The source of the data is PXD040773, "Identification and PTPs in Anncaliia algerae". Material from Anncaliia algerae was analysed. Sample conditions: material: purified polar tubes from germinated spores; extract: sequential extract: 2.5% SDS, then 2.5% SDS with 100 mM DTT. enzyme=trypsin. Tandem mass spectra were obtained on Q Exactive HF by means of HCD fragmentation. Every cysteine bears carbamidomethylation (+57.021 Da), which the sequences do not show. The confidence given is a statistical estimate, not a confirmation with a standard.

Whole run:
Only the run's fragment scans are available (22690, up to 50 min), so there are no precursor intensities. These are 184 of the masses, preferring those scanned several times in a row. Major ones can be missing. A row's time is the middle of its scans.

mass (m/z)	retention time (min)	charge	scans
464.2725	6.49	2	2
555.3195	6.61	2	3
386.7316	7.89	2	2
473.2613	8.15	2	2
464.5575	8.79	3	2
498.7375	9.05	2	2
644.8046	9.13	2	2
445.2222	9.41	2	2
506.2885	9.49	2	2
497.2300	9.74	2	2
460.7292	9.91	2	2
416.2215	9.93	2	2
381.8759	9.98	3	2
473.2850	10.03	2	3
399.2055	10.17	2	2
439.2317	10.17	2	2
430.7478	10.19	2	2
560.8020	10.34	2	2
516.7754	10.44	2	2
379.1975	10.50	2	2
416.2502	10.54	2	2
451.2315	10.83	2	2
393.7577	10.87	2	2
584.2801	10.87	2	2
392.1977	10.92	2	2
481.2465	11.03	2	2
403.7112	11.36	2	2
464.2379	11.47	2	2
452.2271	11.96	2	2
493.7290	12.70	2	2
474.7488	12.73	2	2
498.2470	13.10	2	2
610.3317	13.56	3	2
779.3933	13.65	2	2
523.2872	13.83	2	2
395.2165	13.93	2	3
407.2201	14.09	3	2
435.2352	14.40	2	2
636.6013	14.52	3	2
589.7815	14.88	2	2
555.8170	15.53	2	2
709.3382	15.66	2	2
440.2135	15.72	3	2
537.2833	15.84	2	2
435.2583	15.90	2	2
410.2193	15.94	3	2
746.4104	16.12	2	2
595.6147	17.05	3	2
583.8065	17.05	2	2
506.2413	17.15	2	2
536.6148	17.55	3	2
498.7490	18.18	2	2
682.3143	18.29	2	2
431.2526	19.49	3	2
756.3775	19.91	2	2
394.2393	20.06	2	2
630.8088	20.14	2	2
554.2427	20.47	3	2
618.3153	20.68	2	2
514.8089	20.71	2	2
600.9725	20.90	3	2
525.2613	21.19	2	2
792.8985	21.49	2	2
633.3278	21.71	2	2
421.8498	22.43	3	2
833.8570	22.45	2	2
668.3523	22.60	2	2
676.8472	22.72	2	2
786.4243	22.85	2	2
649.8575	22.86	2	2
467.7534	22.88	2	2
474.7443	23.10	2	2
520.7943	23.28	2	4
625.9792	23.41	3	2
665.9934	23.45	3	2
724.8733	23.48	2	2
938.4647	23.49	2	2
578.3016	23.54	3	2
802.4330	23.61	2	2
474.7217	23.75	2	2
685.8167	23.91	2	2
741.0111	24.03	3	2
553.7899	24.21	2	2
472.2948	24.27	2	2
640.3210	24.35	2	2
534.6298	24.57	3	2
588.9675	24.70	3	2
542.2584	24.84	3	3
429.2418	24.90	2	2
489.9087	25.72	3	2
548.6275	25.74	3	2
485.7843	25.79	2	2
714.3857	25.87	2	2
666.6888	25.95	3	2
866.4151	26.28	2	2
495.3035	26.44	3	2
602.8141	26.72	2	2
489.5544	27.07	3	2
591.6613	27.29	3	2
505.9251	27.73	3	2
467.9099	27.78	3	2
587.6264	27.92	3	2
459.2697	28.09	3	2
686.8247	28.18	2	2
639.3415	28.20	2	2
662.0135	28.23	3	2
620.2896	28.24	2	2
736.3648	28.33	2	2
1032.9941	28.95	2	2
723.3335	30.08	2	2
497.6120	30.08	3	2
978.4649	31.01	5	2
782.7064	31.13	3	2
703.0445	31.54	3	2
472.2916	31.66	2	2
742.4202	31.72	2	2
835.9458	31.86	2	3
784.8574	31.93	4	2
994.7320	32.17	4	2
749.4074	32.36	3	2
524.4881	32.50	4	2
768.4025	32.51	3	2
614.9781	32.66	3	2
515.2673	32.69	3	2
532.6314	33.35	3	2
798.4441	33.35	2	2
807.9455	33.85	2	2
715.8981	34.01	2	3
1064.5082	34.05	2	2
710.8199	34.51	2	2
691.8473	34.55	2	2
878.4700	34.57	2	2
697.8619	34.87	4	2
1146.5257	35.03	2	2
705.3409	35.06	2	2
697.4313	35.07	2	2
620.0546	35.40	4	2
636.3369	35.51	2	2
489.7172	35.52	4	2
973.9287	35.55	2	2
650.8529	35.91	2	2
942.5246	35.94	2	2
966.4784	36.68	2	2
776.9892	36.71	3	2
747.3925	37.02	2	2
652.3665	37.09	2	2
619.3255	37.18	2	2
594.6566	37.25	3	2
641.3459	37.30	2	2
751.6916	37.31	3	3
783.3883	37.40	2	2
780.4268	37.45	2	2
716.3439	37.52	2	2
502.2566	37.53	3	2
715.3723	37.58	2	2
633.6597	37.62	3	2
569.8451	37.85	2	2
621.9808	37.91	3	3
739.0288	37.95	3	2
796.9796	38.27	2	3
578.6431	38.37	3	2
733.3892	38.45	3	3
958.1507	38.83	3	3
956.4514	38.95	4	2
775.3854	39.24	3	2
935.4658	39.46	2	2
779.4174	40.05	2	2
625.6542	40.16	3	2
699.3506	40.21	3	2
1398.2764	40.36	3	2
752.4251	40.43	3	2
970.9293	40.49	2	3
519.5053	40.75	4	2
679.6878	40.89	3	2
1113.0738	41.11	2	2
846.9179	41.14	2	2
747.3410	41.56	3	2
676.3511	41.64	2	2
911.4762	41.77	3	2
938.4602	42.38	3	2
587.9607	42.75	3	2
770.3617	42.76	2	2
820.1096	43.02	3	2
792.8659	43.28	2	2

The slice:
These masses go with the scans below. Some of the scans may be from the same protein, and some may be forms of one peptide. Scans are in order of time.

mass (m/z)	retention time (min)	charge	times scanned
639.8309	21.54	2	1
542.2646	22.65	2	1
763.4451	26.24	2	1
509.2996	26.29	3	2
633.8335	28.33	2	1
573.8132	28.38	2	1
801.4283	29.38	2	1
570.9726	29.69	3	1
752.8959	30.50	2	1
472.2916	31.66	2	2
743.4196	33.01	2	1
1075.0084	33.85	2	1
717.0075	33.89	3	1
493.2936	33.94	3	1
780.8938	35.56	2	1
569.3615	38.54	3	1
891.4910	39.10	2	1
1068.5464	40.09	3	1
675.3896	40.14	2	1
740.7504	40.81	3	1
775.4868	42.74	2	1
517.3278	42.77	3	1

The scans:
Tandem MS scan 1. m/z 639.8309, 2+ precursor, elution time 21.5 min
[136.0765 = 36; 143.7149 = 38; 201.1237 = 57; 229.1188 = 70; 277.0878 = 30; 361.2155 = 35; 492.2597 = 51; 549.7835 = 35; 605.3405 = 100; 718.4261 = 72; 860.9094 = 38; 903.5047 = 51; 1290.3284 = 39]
Best hit: VEM(+15.99)GQIIMSVR (prob. 0.99)
Peak annotations: 361.2155 [y(3)], 492.2597 [y(4)], 605.3405 [y(5)], 718.4261 [y(6)], 903.5047 [y(8)], 229.1188 [b(2)], 201.1237 [a(2)]

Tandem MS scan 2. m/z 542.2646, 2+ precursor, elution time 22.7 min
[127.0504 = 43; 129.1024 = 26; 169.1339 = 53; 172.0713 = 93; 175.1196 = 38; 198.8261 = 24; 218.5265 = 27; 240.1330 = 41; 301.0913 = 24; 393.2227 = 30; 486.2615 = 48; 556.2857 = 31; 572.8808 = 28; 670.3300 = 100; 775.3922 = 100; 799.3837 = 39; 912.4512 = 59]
Best hit: GNLENYFAR (prob. 0.99)
Peak annotations: 175.1196 [y(1)], 393.2227 [y(3)], 556.2857 [y(4)], 670.3300 [y(5)], 799.3837 [y(6)], 912.4512 [y(7)], 172.0713 [b(2)]

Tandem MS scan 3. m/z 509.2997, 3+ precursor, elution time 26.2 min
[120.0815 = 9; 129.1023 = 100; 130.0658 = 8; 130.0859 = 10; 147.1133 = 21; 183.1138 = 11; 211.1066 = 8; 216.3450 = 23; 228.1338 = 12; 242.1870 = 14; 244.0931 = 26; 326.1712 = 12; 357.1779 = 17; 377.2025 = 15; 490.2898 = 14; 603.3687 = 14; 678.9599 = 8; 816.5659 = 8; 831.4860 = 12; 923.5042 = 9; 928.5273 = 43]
Best hit: INELKPDILLTEK (prob. 0.99)
Peak annotations: 147.1133 [y(1)], 377.2025 [y(3)], 490.2898 [y(4)], 603.3687 [y(5)], 831.4860 [y(7)], 928.5273 [y(8)], 228.1338 [b(2)], 357.1779 [b(3)], 923.5042 [b(8)], 129.1023 [y(1)-H2O], 130.0859 [y(1)-NH3], 130.0658 [y(2)-NH3++], 211.1066 [b(2)-NH3], 242.1870 [internal LK], 244.0931 [internal NE], 326.1712 [internal PDI]

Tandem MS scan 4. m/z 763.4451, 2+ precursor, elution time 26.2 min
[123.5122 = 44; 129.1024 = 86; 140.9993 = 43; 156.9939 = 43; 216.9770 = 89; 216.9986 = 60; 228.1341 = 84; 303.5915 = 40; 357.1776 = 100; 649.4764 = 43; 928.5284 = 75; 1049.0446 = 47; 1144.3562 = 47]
The same neutral mass as scan 3, at another charge and at about the same time. The peaks in common include that scan's b(2), b(3) and y(8).
Best hit: INELKPDILLTEK (prob. 0.90)
Peak annotations: 928.5284 [y(8)], 228.1341 [b(2)], 357.1776 [b(3)], 129.1024 [y(1)-H2O]

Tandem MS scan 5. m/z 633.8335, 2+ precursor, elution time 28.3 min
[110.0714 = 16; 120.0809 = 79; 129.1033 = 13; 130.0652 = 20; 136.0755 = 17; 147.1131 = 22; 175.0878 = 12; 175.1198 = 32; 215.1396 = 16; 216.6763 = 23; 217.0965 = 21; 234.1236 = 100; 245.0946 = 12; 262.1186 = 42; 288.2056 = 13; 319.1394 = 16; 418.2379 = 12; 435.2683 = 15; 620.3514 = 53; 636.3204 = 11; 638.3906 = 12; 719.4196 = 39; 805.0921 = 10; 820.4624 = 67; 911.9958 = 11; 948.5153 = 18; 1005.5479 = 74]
Best hit: NFGQTVGQFLR (prob. 0.99)
Peak annotations: 175.1198 [y(1)], 288.2056 [y(2)], 435.2683 [y(3)], 620.3514 [y(5)], 719.4196 [y(6)], 820.4624 [y(7)], 948.5153 [y(8)], 1005.5479 [y(9)], 262.1186 [b(2)], 319.1394 [b(3)], 418.2379 [y(3)-NH3], 245.0946 [b(2)-NH3], 234.1236 [a(2)], 120.0809 [imm. F]

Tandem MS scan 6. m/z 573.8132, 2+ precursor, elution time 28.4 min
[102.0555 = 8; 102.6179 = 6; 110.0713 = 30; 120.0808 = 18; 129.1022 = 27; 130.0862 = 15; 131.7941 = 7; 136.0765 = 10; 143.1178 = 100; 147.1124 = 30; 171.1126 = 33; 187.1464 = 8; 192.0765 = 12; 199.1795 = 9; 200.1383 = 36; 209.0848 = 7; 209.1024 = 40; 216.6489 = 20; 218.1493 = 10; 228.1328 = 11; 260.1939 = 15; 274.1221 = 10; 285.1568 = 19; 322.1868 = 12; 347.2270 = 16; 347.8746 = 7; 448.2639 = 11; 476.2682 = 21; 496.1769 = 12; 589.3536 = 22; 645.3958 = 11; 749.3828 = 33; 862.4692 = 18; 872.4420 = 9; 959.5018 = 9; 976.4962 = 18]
Best hit: GLNLCLESLK (prob. 0.99)
Peak annotations: 147.1124 [y(1)], 260.1939 [y(2)], 347.2270 [y(3)], 476.2682 [y(4)], 589.3536 [y(5)], 749.3828 [y(6)], 862.4692 [y(7)], 976.4962 [y(8)], 171.1126 [b(2)], 285.1568 [b(3)], 129.1022 [y(1)-H2O], 130.0862 [y(1)-NH3], 143.1178 [a(2)], 200.1383 [internal LN-CO], 228.1328 [internal LN], 274.1221 [internal LC], 102.0555 [imm. E]

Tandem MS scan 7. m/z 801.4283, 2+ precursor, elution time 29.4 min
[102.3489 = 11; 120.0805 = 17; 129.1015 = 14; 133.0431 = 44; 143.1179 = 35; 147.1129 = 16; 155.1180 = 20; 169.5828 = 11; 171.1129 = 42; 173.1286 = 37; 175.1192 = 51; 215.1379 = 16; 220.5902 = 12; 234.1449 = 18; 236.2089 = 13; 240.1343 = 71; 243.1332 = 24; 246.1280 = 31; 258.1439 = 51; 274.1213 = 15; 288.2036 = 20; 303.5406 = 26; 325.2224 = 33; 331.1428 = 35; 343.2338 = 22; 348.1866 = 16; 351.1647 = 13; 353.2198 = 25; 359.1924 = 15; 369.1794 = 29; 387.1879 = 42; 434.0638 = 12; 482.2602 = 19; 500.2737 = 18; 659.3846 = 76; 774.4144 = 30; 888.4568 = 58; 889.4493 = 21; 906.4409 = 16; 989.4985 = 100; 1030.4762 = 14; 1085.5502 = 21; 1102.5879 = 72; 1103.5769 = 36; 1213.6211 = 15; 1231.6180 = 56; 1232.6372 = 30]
Best hit: IGSIELTNDGNSILR (prob. 0.99)
Peak annotations: 175.1192 [y(1)], 288.2036 [y(2)], 659.3846 [y(6)], 774.4144 [y(7)], 888.4568 [y(8)], 989.4985 [y(9)], 1102.5879 [y(10)], 1231.6180 [y(11)], 171.1129 [b(2)], 258.1439 [b(3)], 500.2737 [b(5)], 1085.5502 [y(10)-NH3], 1213.6211 [y(11)-H2O], 240.1343 [b(3)-H2O], 353.2198 [b(4)-H2O], 482.2602 [b(5)-H2O], 143.1179 [a(2)], 215.1379 [internal LT], 243.1332 [internal IE], 387.1879 [internal GSIE]

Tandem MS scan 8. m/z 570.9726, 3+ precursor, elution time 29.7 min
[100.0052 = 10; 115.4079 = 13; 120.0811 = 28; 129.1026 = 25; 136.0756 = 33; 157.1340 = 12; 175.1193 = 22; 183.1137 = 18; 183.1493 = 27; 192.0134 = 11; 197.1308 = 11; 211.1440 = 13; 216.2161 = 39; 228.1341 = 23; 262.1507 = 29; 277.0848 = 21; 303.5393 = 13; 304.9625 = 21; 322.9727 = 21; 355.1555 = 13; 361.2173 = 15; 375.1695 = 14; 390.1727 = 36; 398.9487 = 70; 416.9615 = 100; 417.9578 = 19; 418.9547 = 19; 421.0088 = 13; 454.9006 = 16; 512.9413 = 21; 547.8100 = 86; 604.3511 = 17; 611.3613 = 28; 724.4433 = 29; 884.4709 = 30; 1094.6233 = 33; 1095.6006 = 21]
Best hit: AGVM(+15.99)ELPLCIHLVSR (prob. 0.99)
Peak annotations: 175.1193 [y(1)], 262.1507 [y(2)], 361.2173 [y(3)], 611.3613 [y(5)], 724.4433 [y(6)], 884.4709 [y(7)], 547.8100 [y(9)++], 604.3511 [y(10)++], 228.1341 [b(3)], 375.1695 [b(4)]

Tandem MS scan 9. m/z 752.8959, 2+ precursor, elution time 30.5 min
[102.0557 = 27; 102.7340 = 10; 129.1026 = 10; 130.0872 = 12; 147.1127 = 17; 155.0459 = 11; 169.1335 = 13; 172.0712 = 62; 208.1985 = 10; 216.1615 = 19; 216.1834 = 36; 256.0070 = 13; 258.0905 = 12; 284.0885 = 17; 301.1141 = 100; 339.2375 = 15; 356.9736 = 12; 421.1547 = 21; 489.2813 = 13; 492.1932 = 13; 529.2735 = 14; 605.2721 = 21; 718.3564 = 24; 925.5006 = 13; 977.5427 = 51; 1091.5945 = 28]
Best hit: NGEINPCYALLIK (prob. 0.90)
Peak annotations: 147.1127 [y(1)], 977.5427 [y(8)], 489.2813 [y(8)++], 1091.5945 [y(9)], 172.0712 [b(2)], 301.1141 [b(3)], 129.1026 [y(1)-H2O], 130.0872 [y(1)-NH3], 155.0459 [b(2)-NH3], 284.0885 [b(3)-NH3], 258.0905 [internal PC], 421.1547 [internal PCY], 492.1932 [internal PCYA], 605.2721 [internal PCYAL], 718.3564 [internal PCYALL], 102.0557 [imm. E]

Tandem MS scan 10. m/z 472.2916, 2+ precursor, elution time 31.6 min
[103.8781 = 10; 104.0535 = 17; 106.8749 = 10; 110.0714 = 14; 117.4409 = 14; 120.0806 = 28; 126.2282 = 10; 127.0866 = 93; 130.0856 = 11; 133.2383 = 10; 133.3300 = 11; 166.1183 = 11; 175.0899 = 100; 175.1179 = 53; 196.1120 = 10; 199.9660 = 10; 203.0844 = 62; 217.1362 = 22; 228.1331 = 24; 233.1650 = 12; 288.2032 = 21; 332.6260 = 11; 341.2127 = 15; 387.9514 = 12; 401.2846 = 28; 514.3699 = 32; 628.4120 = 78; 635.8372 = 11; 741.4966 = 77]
Best hit: AMINLLLR (prob. 0.99)
Peak annotations: 175.1179 [y(1)], 288.2032 [y(2)], 401.2846 [y(3)], 514.3699 [y(4)], 628.4120 [y(5)], 741.4966 [y(6)], 203.0844 [b(2)], 175.0899 [a(2)], 228.1331 [internal IN], 104.0535 [imm. M]

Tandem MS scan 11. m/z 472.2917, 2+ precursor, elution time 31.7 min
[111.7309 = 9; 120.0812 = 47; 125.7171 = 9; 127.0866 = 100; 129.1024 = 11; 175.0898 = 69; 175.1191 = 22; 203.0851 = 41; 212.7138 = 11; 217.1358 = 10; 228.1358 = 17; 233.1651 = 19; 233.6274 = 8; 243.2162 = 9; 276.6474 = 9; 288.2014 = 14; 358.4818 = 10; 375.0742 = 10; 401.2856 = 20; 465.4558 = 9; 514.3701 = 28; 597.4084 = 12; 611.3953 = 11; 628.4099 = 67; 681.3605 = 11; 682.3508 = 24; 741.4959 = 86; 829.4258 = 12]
Same precursor as scan 10 and at about the same time. The peaks in common include scan 10's b(2), y(1), y(2), y(3), y(4), y(5) and y(6).
Best hit: AMINLLLR (prob. 0.99)
Peak annotations: 175.1191 [y(1)], 288.2014 [y(2)], 401.2856 [y(3)], 514.3701 [y(4)], 628.4099 [y(5)], 741.4959 [y(6)], 203.0851 [b(2)], 611.3953 [y(5)-NH3], 175.0898 [a(2)], 228.1358 [internal IN]

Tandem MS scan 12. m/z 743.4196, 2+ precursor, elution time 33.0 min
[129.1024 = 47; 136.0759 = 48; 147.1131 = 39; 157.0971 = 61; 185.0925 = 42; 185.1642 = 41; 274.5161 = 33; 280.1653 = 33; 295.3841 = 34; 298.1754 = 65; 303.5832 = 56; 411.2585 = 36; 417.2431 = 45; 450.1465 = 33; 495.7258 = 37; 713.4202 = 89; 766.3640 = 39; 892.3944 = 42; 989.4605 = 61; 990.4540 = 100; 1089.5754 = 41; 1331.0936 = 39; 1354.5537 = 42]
Best hit: SPLVNYVPDLIQK (prob. 0.90)
Peak annotations: 147.1131 [y(1)], 713.4202 [y(6)], 185.0925 [b(2)], 298.1754 [b(3)], 129.1024 [y(1)-H2O], 280.1653 [b(3)-H2O], 157.0971 [a(2)], 136.0759 [imm. Y]

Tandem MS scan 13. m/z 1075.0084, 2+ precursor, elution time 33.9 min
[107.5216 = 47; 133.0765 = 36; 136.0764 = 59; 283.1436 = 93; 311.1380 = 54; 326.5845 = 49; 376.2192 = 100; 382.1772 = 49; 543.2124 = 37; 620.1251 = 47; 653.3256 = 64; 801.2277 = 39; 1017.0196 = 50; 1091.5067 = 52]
Best hit: YFASGEESAVQDLVNYTQK (prob. 0.60); none of these (prob. 0.40)
Peak annotations: 376.2192 [y(3)], 653.3256 [y(5)], 311.1380 [b(2)], 382.1772 [b(3)], 283.1436 [a(2)], 136.0764 [imm. Y]

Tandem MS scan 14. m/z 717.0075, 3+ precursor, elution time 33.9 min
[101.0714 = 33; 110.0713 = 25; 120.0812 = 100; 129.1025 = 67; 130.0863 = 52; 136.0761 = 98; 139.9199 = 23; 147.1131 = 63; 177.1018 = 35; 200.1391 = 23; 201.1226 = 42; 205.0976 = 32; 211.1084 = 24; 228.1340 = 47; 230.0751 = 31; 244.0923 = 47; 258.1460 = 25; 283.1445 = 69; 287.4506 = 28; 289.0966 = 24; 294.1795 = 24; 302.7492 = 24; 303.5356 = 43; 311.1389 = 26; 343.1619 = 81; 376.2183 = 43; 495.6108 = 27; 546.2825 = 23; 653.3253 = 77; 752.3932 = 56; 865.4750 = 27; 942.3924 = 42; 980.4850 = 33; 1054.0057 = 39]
Best hit: YFASGEESAVQDLVNYTQK (prob. 0.90)
Peak annotations: 147.1131 [y(1)], 376.2183 [y(3)], 653.3253 [y(5)], 752.3932 [y(6)], 865.4750 [y(7)], 311.1389 [b(2)], 942.3924 [b(9)], 129.1025 [y(1)-H2O], 130.0863 [y(1)-NH3], 258.1460 [y(2)-NH3], 283.1445 [a(2)], 200.1391 [internal VQ-CO], 228.1340 [internal VQ], 244.0923 [internal QD], 343.1619 [internal VQD], 101.0714 [imm. Q], 120.0812 [imm. F], 136.0761 [imm. Y]

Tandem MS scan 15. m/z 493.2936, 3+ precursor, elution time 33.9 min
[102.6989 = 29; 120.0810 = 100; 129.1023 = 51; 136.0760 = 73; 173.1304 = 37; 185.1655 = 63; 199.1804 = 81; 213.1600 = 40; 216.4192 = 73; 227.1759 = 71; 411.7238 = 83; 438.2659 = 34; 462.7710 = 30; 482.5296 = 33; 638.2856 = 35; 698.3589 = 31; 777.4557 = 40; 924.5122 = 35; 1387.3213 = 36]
Best hit: ILVLDFPLEYKK (prob. 0.90)
Peak annotations: 438.2659 [y(3)], 777.4557 [y(6)], 924.5122 [y(7)], 462.7710 [y(7)++], 227.1759 [b(2)], 129.1023 [y(1)-H2O], 199.1804 [a(2)], 185.1655 [internal LV-CO], 213.1600 [internal LV], 120.0810 [imm. F], 136.0760 [imm. Y]

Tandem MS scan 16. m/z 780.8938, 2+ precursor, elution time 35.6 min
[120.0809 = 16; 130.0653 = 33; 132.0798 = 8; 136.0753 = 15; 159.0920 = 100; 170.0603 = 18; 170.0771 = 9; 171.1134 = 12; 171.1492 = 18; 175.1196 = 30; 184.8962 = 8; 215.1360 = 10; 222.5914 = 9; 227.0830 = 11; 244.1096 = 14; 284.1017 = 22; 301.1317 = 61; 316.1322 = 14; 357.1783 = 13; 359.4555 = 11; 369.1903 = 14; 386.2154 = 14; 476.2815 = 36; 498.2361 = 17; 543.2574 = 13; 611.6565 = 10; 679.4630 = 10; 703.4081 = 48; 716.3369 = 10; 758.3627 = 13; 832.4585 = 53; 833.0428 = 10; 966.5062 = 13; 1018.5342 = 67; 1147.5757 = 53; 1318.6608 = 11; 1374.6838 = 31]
Best hit: WGGLEWENISTIR (prob. 0.99)
Peak annotations: 175.1196 [y(1)], 476.2815 [y(4)], 703.4081 [y(6)], 832.4585 [y(7)], 1018.5342 [y(8)], 1147.5757 [y(9)], 1374.6838 [y(12)], 244.1096 [b(2)], 301.1317 [b(3)], 543.2574 [b(5)], 171.1134 [internal GL], 316.1322 [internal EW], 357.1783 [internal ENI], 159.0920 [imm. W]

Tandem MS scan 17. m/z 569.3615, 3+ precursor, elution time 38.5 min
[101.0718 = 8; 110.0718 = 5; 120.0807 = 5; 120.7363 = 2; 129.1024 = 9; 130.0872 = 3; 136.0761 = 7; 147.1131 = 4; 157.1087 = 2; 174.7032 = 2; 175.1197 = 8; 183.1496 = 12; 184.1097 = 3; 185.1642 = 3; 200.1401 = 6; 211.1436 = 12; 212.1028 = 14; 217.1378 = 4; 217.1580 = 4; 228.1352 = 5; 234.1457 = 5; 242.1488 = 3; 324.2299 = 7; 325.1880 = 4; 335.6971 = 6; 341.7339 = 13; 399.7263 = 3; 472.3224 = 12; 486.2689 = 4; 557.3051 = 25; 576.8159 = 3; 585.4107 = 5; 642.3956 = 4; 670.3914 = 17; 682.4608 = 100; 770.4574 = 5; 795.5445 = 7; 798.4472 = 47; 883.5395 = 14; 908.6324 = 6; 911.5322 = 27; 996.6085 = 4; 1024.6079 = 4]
Best hit: RLSEALQIIPIILAR (prob. 0.99)
Peak annotations: 175.1197 [y(1)], 472.3224 [y(4)], 585.4107 [y(5)], 682.4608 [y(6)], 341.7339 [y(6)++], 795.5445 [y(7)], 908.6324 [y(8)], 486.2689 [b(4)], 557.3051 [b(5)], 670.3914 [b(6)], 335.6971 [b(6)++], 798.4472 [b(7)], 399.7263 [b(7)++], 911.5322 [b(8)], 1024.6079 [b(9)], 157.1087 [y(1)-H2O], 642.3956 [a(6)], 770.4574 [a(7)], 883.5395 [a(8)], 183.1496 [internal IP-CO], 211.1436 [internal IP], 242.1488 [internal LQ], 324.2299 [internal IIP], 101.0718 [imm. Q]

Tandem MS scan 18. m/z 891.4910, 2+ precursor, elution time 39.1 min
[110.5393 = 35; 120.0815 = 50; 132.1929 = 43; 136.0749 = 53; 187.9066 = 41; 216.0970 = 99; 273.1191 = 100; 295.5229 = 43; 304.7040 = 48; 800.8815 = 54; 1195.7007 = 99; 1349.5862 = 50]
Best hit: NTGLSNPLNLIQQLEK (prob. 0.60); none of these (prob. 0.40)
Peak annotations: 1195.7007 [y(10)], 216.0970 [b(2)], 273.1191 [b(3)]

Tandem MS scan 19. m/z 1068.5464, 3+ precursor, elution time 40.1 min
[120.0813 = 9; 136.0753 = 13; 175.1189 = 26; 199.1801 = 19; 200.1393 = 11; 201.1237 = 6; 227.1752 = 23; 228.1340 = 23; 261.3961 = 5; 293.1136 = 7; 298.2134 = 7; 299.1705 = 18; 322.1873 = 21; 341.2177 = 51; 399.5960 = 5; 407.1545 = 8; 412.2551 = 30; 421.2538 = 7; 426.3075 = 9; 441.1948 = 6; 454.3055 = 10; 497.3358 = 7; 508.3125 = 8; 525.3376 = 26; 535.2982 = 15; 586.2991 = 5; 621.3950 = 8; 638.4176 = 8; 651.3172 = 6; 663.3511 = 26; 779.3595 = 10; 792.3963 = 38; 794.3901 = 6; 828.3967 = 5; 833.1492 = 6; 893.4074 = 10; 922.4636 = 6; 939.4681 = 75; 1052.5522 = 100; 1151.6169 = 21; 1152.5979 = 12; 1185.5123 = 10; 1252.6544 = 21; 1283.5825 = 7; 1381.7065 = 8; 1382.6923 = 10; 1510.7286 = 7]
Best hit: ILNIAIPHESSLQNYEETVLFEQNVFR (prob. 0.99)
Peak annotations: 175.1189 [y(1)], 322.1873 [y(2)], 421.2538 [y(3)], 535.2982 [y(4)], 663.3511 [y(5)], 792.3963 [y(6)], 939.4681 [y(7)], 1052.5522 [y(8)], 1151.6169 [y(9)], 1252.6544 [y(10)], 1381.7065 [y(11)], 1510.7286 [y(12)], 227.1752 [b(2)], 341.2177 [b(3)], 454.3055 [b(4)], 525.3376 [b(5)], 638.4176 [b(6)], 828.3967 [y(13)-H2O++], 508.3125 [b(5)-NH3], 621.3950 [b(6)-NH3], 199.1801 [a(2)], 426.3075 [a(4)], 200.1393 [internal LN-CO], 201.1237 [internal SL], 228.1340 [internal LN], 293.1136 [internal YE], 298.2134 [internal IAI], 299.1705 [internal NIA], 407.1545 [internal NYE], 412.2551 [internal LNIA], 120.0813 [imm. F], 136.0753 [imm. Y]

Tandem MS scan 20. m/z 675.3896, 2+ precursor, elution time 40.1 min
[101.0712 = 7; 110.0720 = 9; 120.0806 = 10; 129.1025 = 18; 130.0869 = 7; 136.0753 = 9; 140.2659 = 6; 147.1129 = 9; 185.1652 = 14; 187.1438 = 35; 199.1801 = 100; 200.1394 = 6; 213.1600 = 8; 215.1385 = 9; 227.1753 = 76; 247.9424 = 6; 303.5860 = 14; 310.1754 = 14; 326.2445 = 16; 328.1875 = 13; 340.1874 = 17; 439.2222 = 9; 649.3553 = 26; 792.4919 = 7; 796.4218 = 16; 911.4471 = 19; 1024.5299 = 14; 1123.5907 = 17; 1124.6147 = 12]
Against scan 15, this peptide measures about 128.09 Da lighter. The peaks in common include that scan's b(2). Moved by the same mass: scan 15's y(3) to 310.1754 (y(2) here), y(6) to 649.3553 (y(5) here), y(7) to 796.4218 (y(6) here).
Best hit: ILVLDFPLEYK (prob. 0.99)
Peak annotations: 147.1129 [y(1)], 310.1754 [y(2)], 439.2222 [y(3)], 649.3553 [y(5)], 796.4218 [y(6)], 911.4471 [y(7)], 1024.5299 [y(8)], 1123.5907 [y(9)], 227.1753 [b(2)], 326.2445 [b(3)], 129.1025 [y(1)-H2O], 130.0869 [y(1)-NH3], 199.1801 [a(2)], 185.1652 [internal LV-CO], 213.1600 [internal LV], 328.1875 [internal VLD], 340.1874 [internal PLE], 120.0806 [imm. F], 136.0753 [imm. Y]

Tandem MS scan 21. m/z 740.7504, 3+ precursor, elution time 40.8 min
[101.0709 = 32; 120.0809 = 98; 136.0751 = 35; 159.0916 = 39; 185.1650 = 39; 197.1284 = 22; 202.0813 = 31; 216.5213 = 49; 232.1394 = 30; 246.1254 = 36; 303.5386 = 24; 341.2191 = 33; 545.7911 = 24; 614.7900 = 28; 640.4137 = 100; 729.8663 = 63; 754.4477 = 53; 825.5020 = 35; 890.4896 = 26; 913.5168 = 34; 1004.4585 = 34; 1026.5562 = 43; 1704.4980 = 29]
Best hit: LVQIENALEAINSANPVVIGR (prob. 0.90)
Peak annotations: 232.1394 [y(2)], 640.4137 [y(6)], 754.4477 [y(7)], 825.5020 [y(8)], 1026.5562 [y(10)], 341.2191 [b(3)], 185.1650 [a(2)], 101.0709 [imm. Q]

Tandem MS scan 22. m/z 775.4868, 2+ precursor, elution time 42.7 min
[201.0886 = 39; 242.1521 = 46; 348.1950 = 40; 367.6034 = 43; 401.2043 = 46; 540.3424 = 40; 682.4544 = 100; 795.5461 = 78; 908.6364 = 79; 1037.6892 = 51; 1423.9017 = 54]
Relative to scan 17, this peptide measures about 156.10 Da lighter. The peaks in common include that scan's y(6), y(7) and y(8). Shifted by that mass: that scan's b(5) to 401.2043 (b(4) here).
Best hit: LSEALQIIPIILAR (prob. 0.90)
Peak annotations: 682.4544 [y(6)], 795.5461 [y(7)], 908.6364 [y(8)], 401.2043 [b(4)], 201.0886 [internal EA], 242.1521 [internal LQ]

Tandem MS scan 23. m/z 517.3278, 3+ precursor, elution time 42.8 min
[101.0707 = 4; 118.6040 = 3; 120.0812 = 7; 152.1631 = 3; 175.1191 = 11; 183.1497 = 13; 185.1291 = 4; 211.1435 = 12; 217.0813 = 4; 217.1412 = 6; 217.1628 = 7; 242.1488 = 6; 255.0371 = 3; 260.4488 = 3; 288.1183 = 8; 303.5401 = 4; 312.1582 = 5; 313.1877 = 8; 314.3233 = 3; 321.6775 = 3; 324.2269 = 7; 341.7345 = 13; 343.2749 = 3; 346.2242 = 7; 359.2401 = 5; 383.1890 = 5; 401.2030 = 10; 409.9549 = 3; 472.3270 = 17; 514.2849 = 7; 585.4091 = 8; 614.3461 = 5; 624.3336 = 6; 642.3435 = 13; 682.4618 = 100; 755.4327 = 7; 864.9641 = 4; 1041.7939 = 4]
Compared with scan 17, the neutral mass is about 156.10 Da lighter. The peaks in common include that scan's y(1), y(4), y(5), y(6) and y(6)++. Moved by the same mass: that scan's b(5) to 401.2030 (b(4) here), b(6) to 514.2849 (b(5) here), b(7) to 642.3435 (b(6) here), b(8) to 755.4327 (b(7) here).
Best hit: LSEALQIIPIILAR (prob. 0.99)
Peak annotations: 175.1191 [y(1)], 359.2401 [y(3)], 472.3270 [y(4)], 585.4091 [y(5)], 682.4618 [y(6)], 341.7345 [y(6)++], 401.2030 [b(4)], 514.2849 [b(5)], 642.3435 [b(6)], 755.4327 [b(7)], 312.1582 [b(3)-H2O], 383.1890 [b(4)-H2O], 624.3336 [b(6)-H2O], 183.1497 [internal IP-CO], 185.1291 [internal AL], 211.1435 [internal IP], 217.0813 [internal SE], 242.1488 [internal LQ], 288.1183 [internal SEA], 313.1877 [internal ALQ], 324.2269 [internal IIP], 101.0707 [imm. Q]

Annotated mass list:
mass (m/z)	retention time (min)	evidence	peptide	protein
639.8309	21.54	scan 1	VEM(+15.99)GQIIMSVR	Ribosomal protein L10.e (A0A059F2J4)
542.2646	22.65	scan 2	GNLENYFAR	Ribosomal protein L10.e (A0A059F2J4)
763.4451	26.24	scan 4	INELKPDILLTEK	T-complex protein 1 subunit gamma (A0A059F3Q1)
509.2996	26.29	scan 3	INELKPDILLTEK	T-complex protein 1 subunit gamma (A0A059F3Q1)
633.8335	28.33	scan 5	NFGQTVGQFLR	Coatomer subunit beta (A0A059F1Z9)
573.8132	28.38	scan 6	GLNLCLESLK	T-complex protein 1 subunit gamma (A0A059F3Q1)
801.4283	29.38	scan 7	IGSIELTNDGNSILR	T-complex protein 1 subunit gamma (A0A059F3Q1)
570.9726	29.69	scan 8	AGVM(+15.99)ELPLCIHLVSR	Ribosomal protein L10.e (A0A059F2J4)
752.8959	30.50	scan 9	NGEINPCYALLIK	Uncharacterized protein (A0A059F4R1)
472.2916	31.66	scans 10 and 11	AMINLLLR	Coatomer subunit beta (A0A059F1Z9)
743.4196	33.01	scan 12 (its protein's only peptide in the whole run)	SPLVNYVPDLIQK	Uncharacterized protein (A0A059F642) (rests on one peptide)
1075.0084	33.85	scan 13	YFASGEESAVQDLVNYTQK (uncertain)	Uncharacterized protein (A0A059F4R1), if the peptide is right
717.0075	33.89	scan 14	YFASGEESAVQDLVNYTQK	Uncharacterized protein (A0A059F4R1)
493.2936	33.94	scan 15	ILVLDFPLEYKK	T-complex protein 1 subunit gamma (A0A059F3Q1)
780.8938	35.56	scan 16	WGGLEWENISTIR	Coatomer subunit beta (A0A059F1Z9)
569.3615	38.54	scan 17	RLSEALQIIPIILAR	T-complex protein 1 subunit gamma (A0A059F3Q1)
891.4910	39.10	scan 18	NTGLSNPLNLIQQLEK (uncertain)	T-complex protein 1 subunit gamma (A0A059F3Q1), if the peptide is right
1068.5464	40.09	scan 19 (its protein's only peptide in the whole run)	ILNIAIPHESSLQNYEETVLFEQNVFR	Protein transporter SEC24 (A0A059F0F4) (rests on one peptide)
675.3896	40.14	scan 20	ILVLDFPLEYK	T-complex protein 1 subunit gamma (A0A059F3Q1)
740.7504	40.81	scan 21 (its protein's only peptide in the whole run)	LVQIENALEAINSANPVVIGR	Proteasome alpha-type subunits domain-containing protein (A0A059EZN4) (rests on one peptide)
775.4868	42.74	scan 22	LSEALQIIPIILAR	T-complex protein 1 subunit gamma (A0A059F3Q1)
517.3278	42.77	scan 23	LSEALQIIPIILAR	T-complex protein 1 subunit gamma (A0A059F3Q1)

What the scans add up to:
- Scans 1, 2 and 8: 3 peptides of Ribosomal protein L10.e (H312_01170, A0A059F2J4). These scans cover residues 41-55, 129-139 and 204-212 of its 217 residues.
- Scans 3, 4, 6, 7, 15, 17, 20, 22 and 23: 7 peptides of T-complex protein 1 subunit gamma (H312_01014, A0A059F3Q1). These scans cover residues 51-65, 125-134, 232-243, 276-288 and 431-445 of its 520 residues. Scan 18 may belong here too.
- Scans 5, 10, 11 and 16: 3 peptides of Coatomer subunit beta (H312_01596, A0A059F1Z9). These scans cover residues 463-470, 658-670 and 734-744 of its 747 residues.
- Scans 9 and 14: 2 peptides of Uncharacterized protein (H312_00599, A0A059F4R1). These scans cover residues 72-90 and 96-108 of its 368 residues. Scan 13 may belong here too.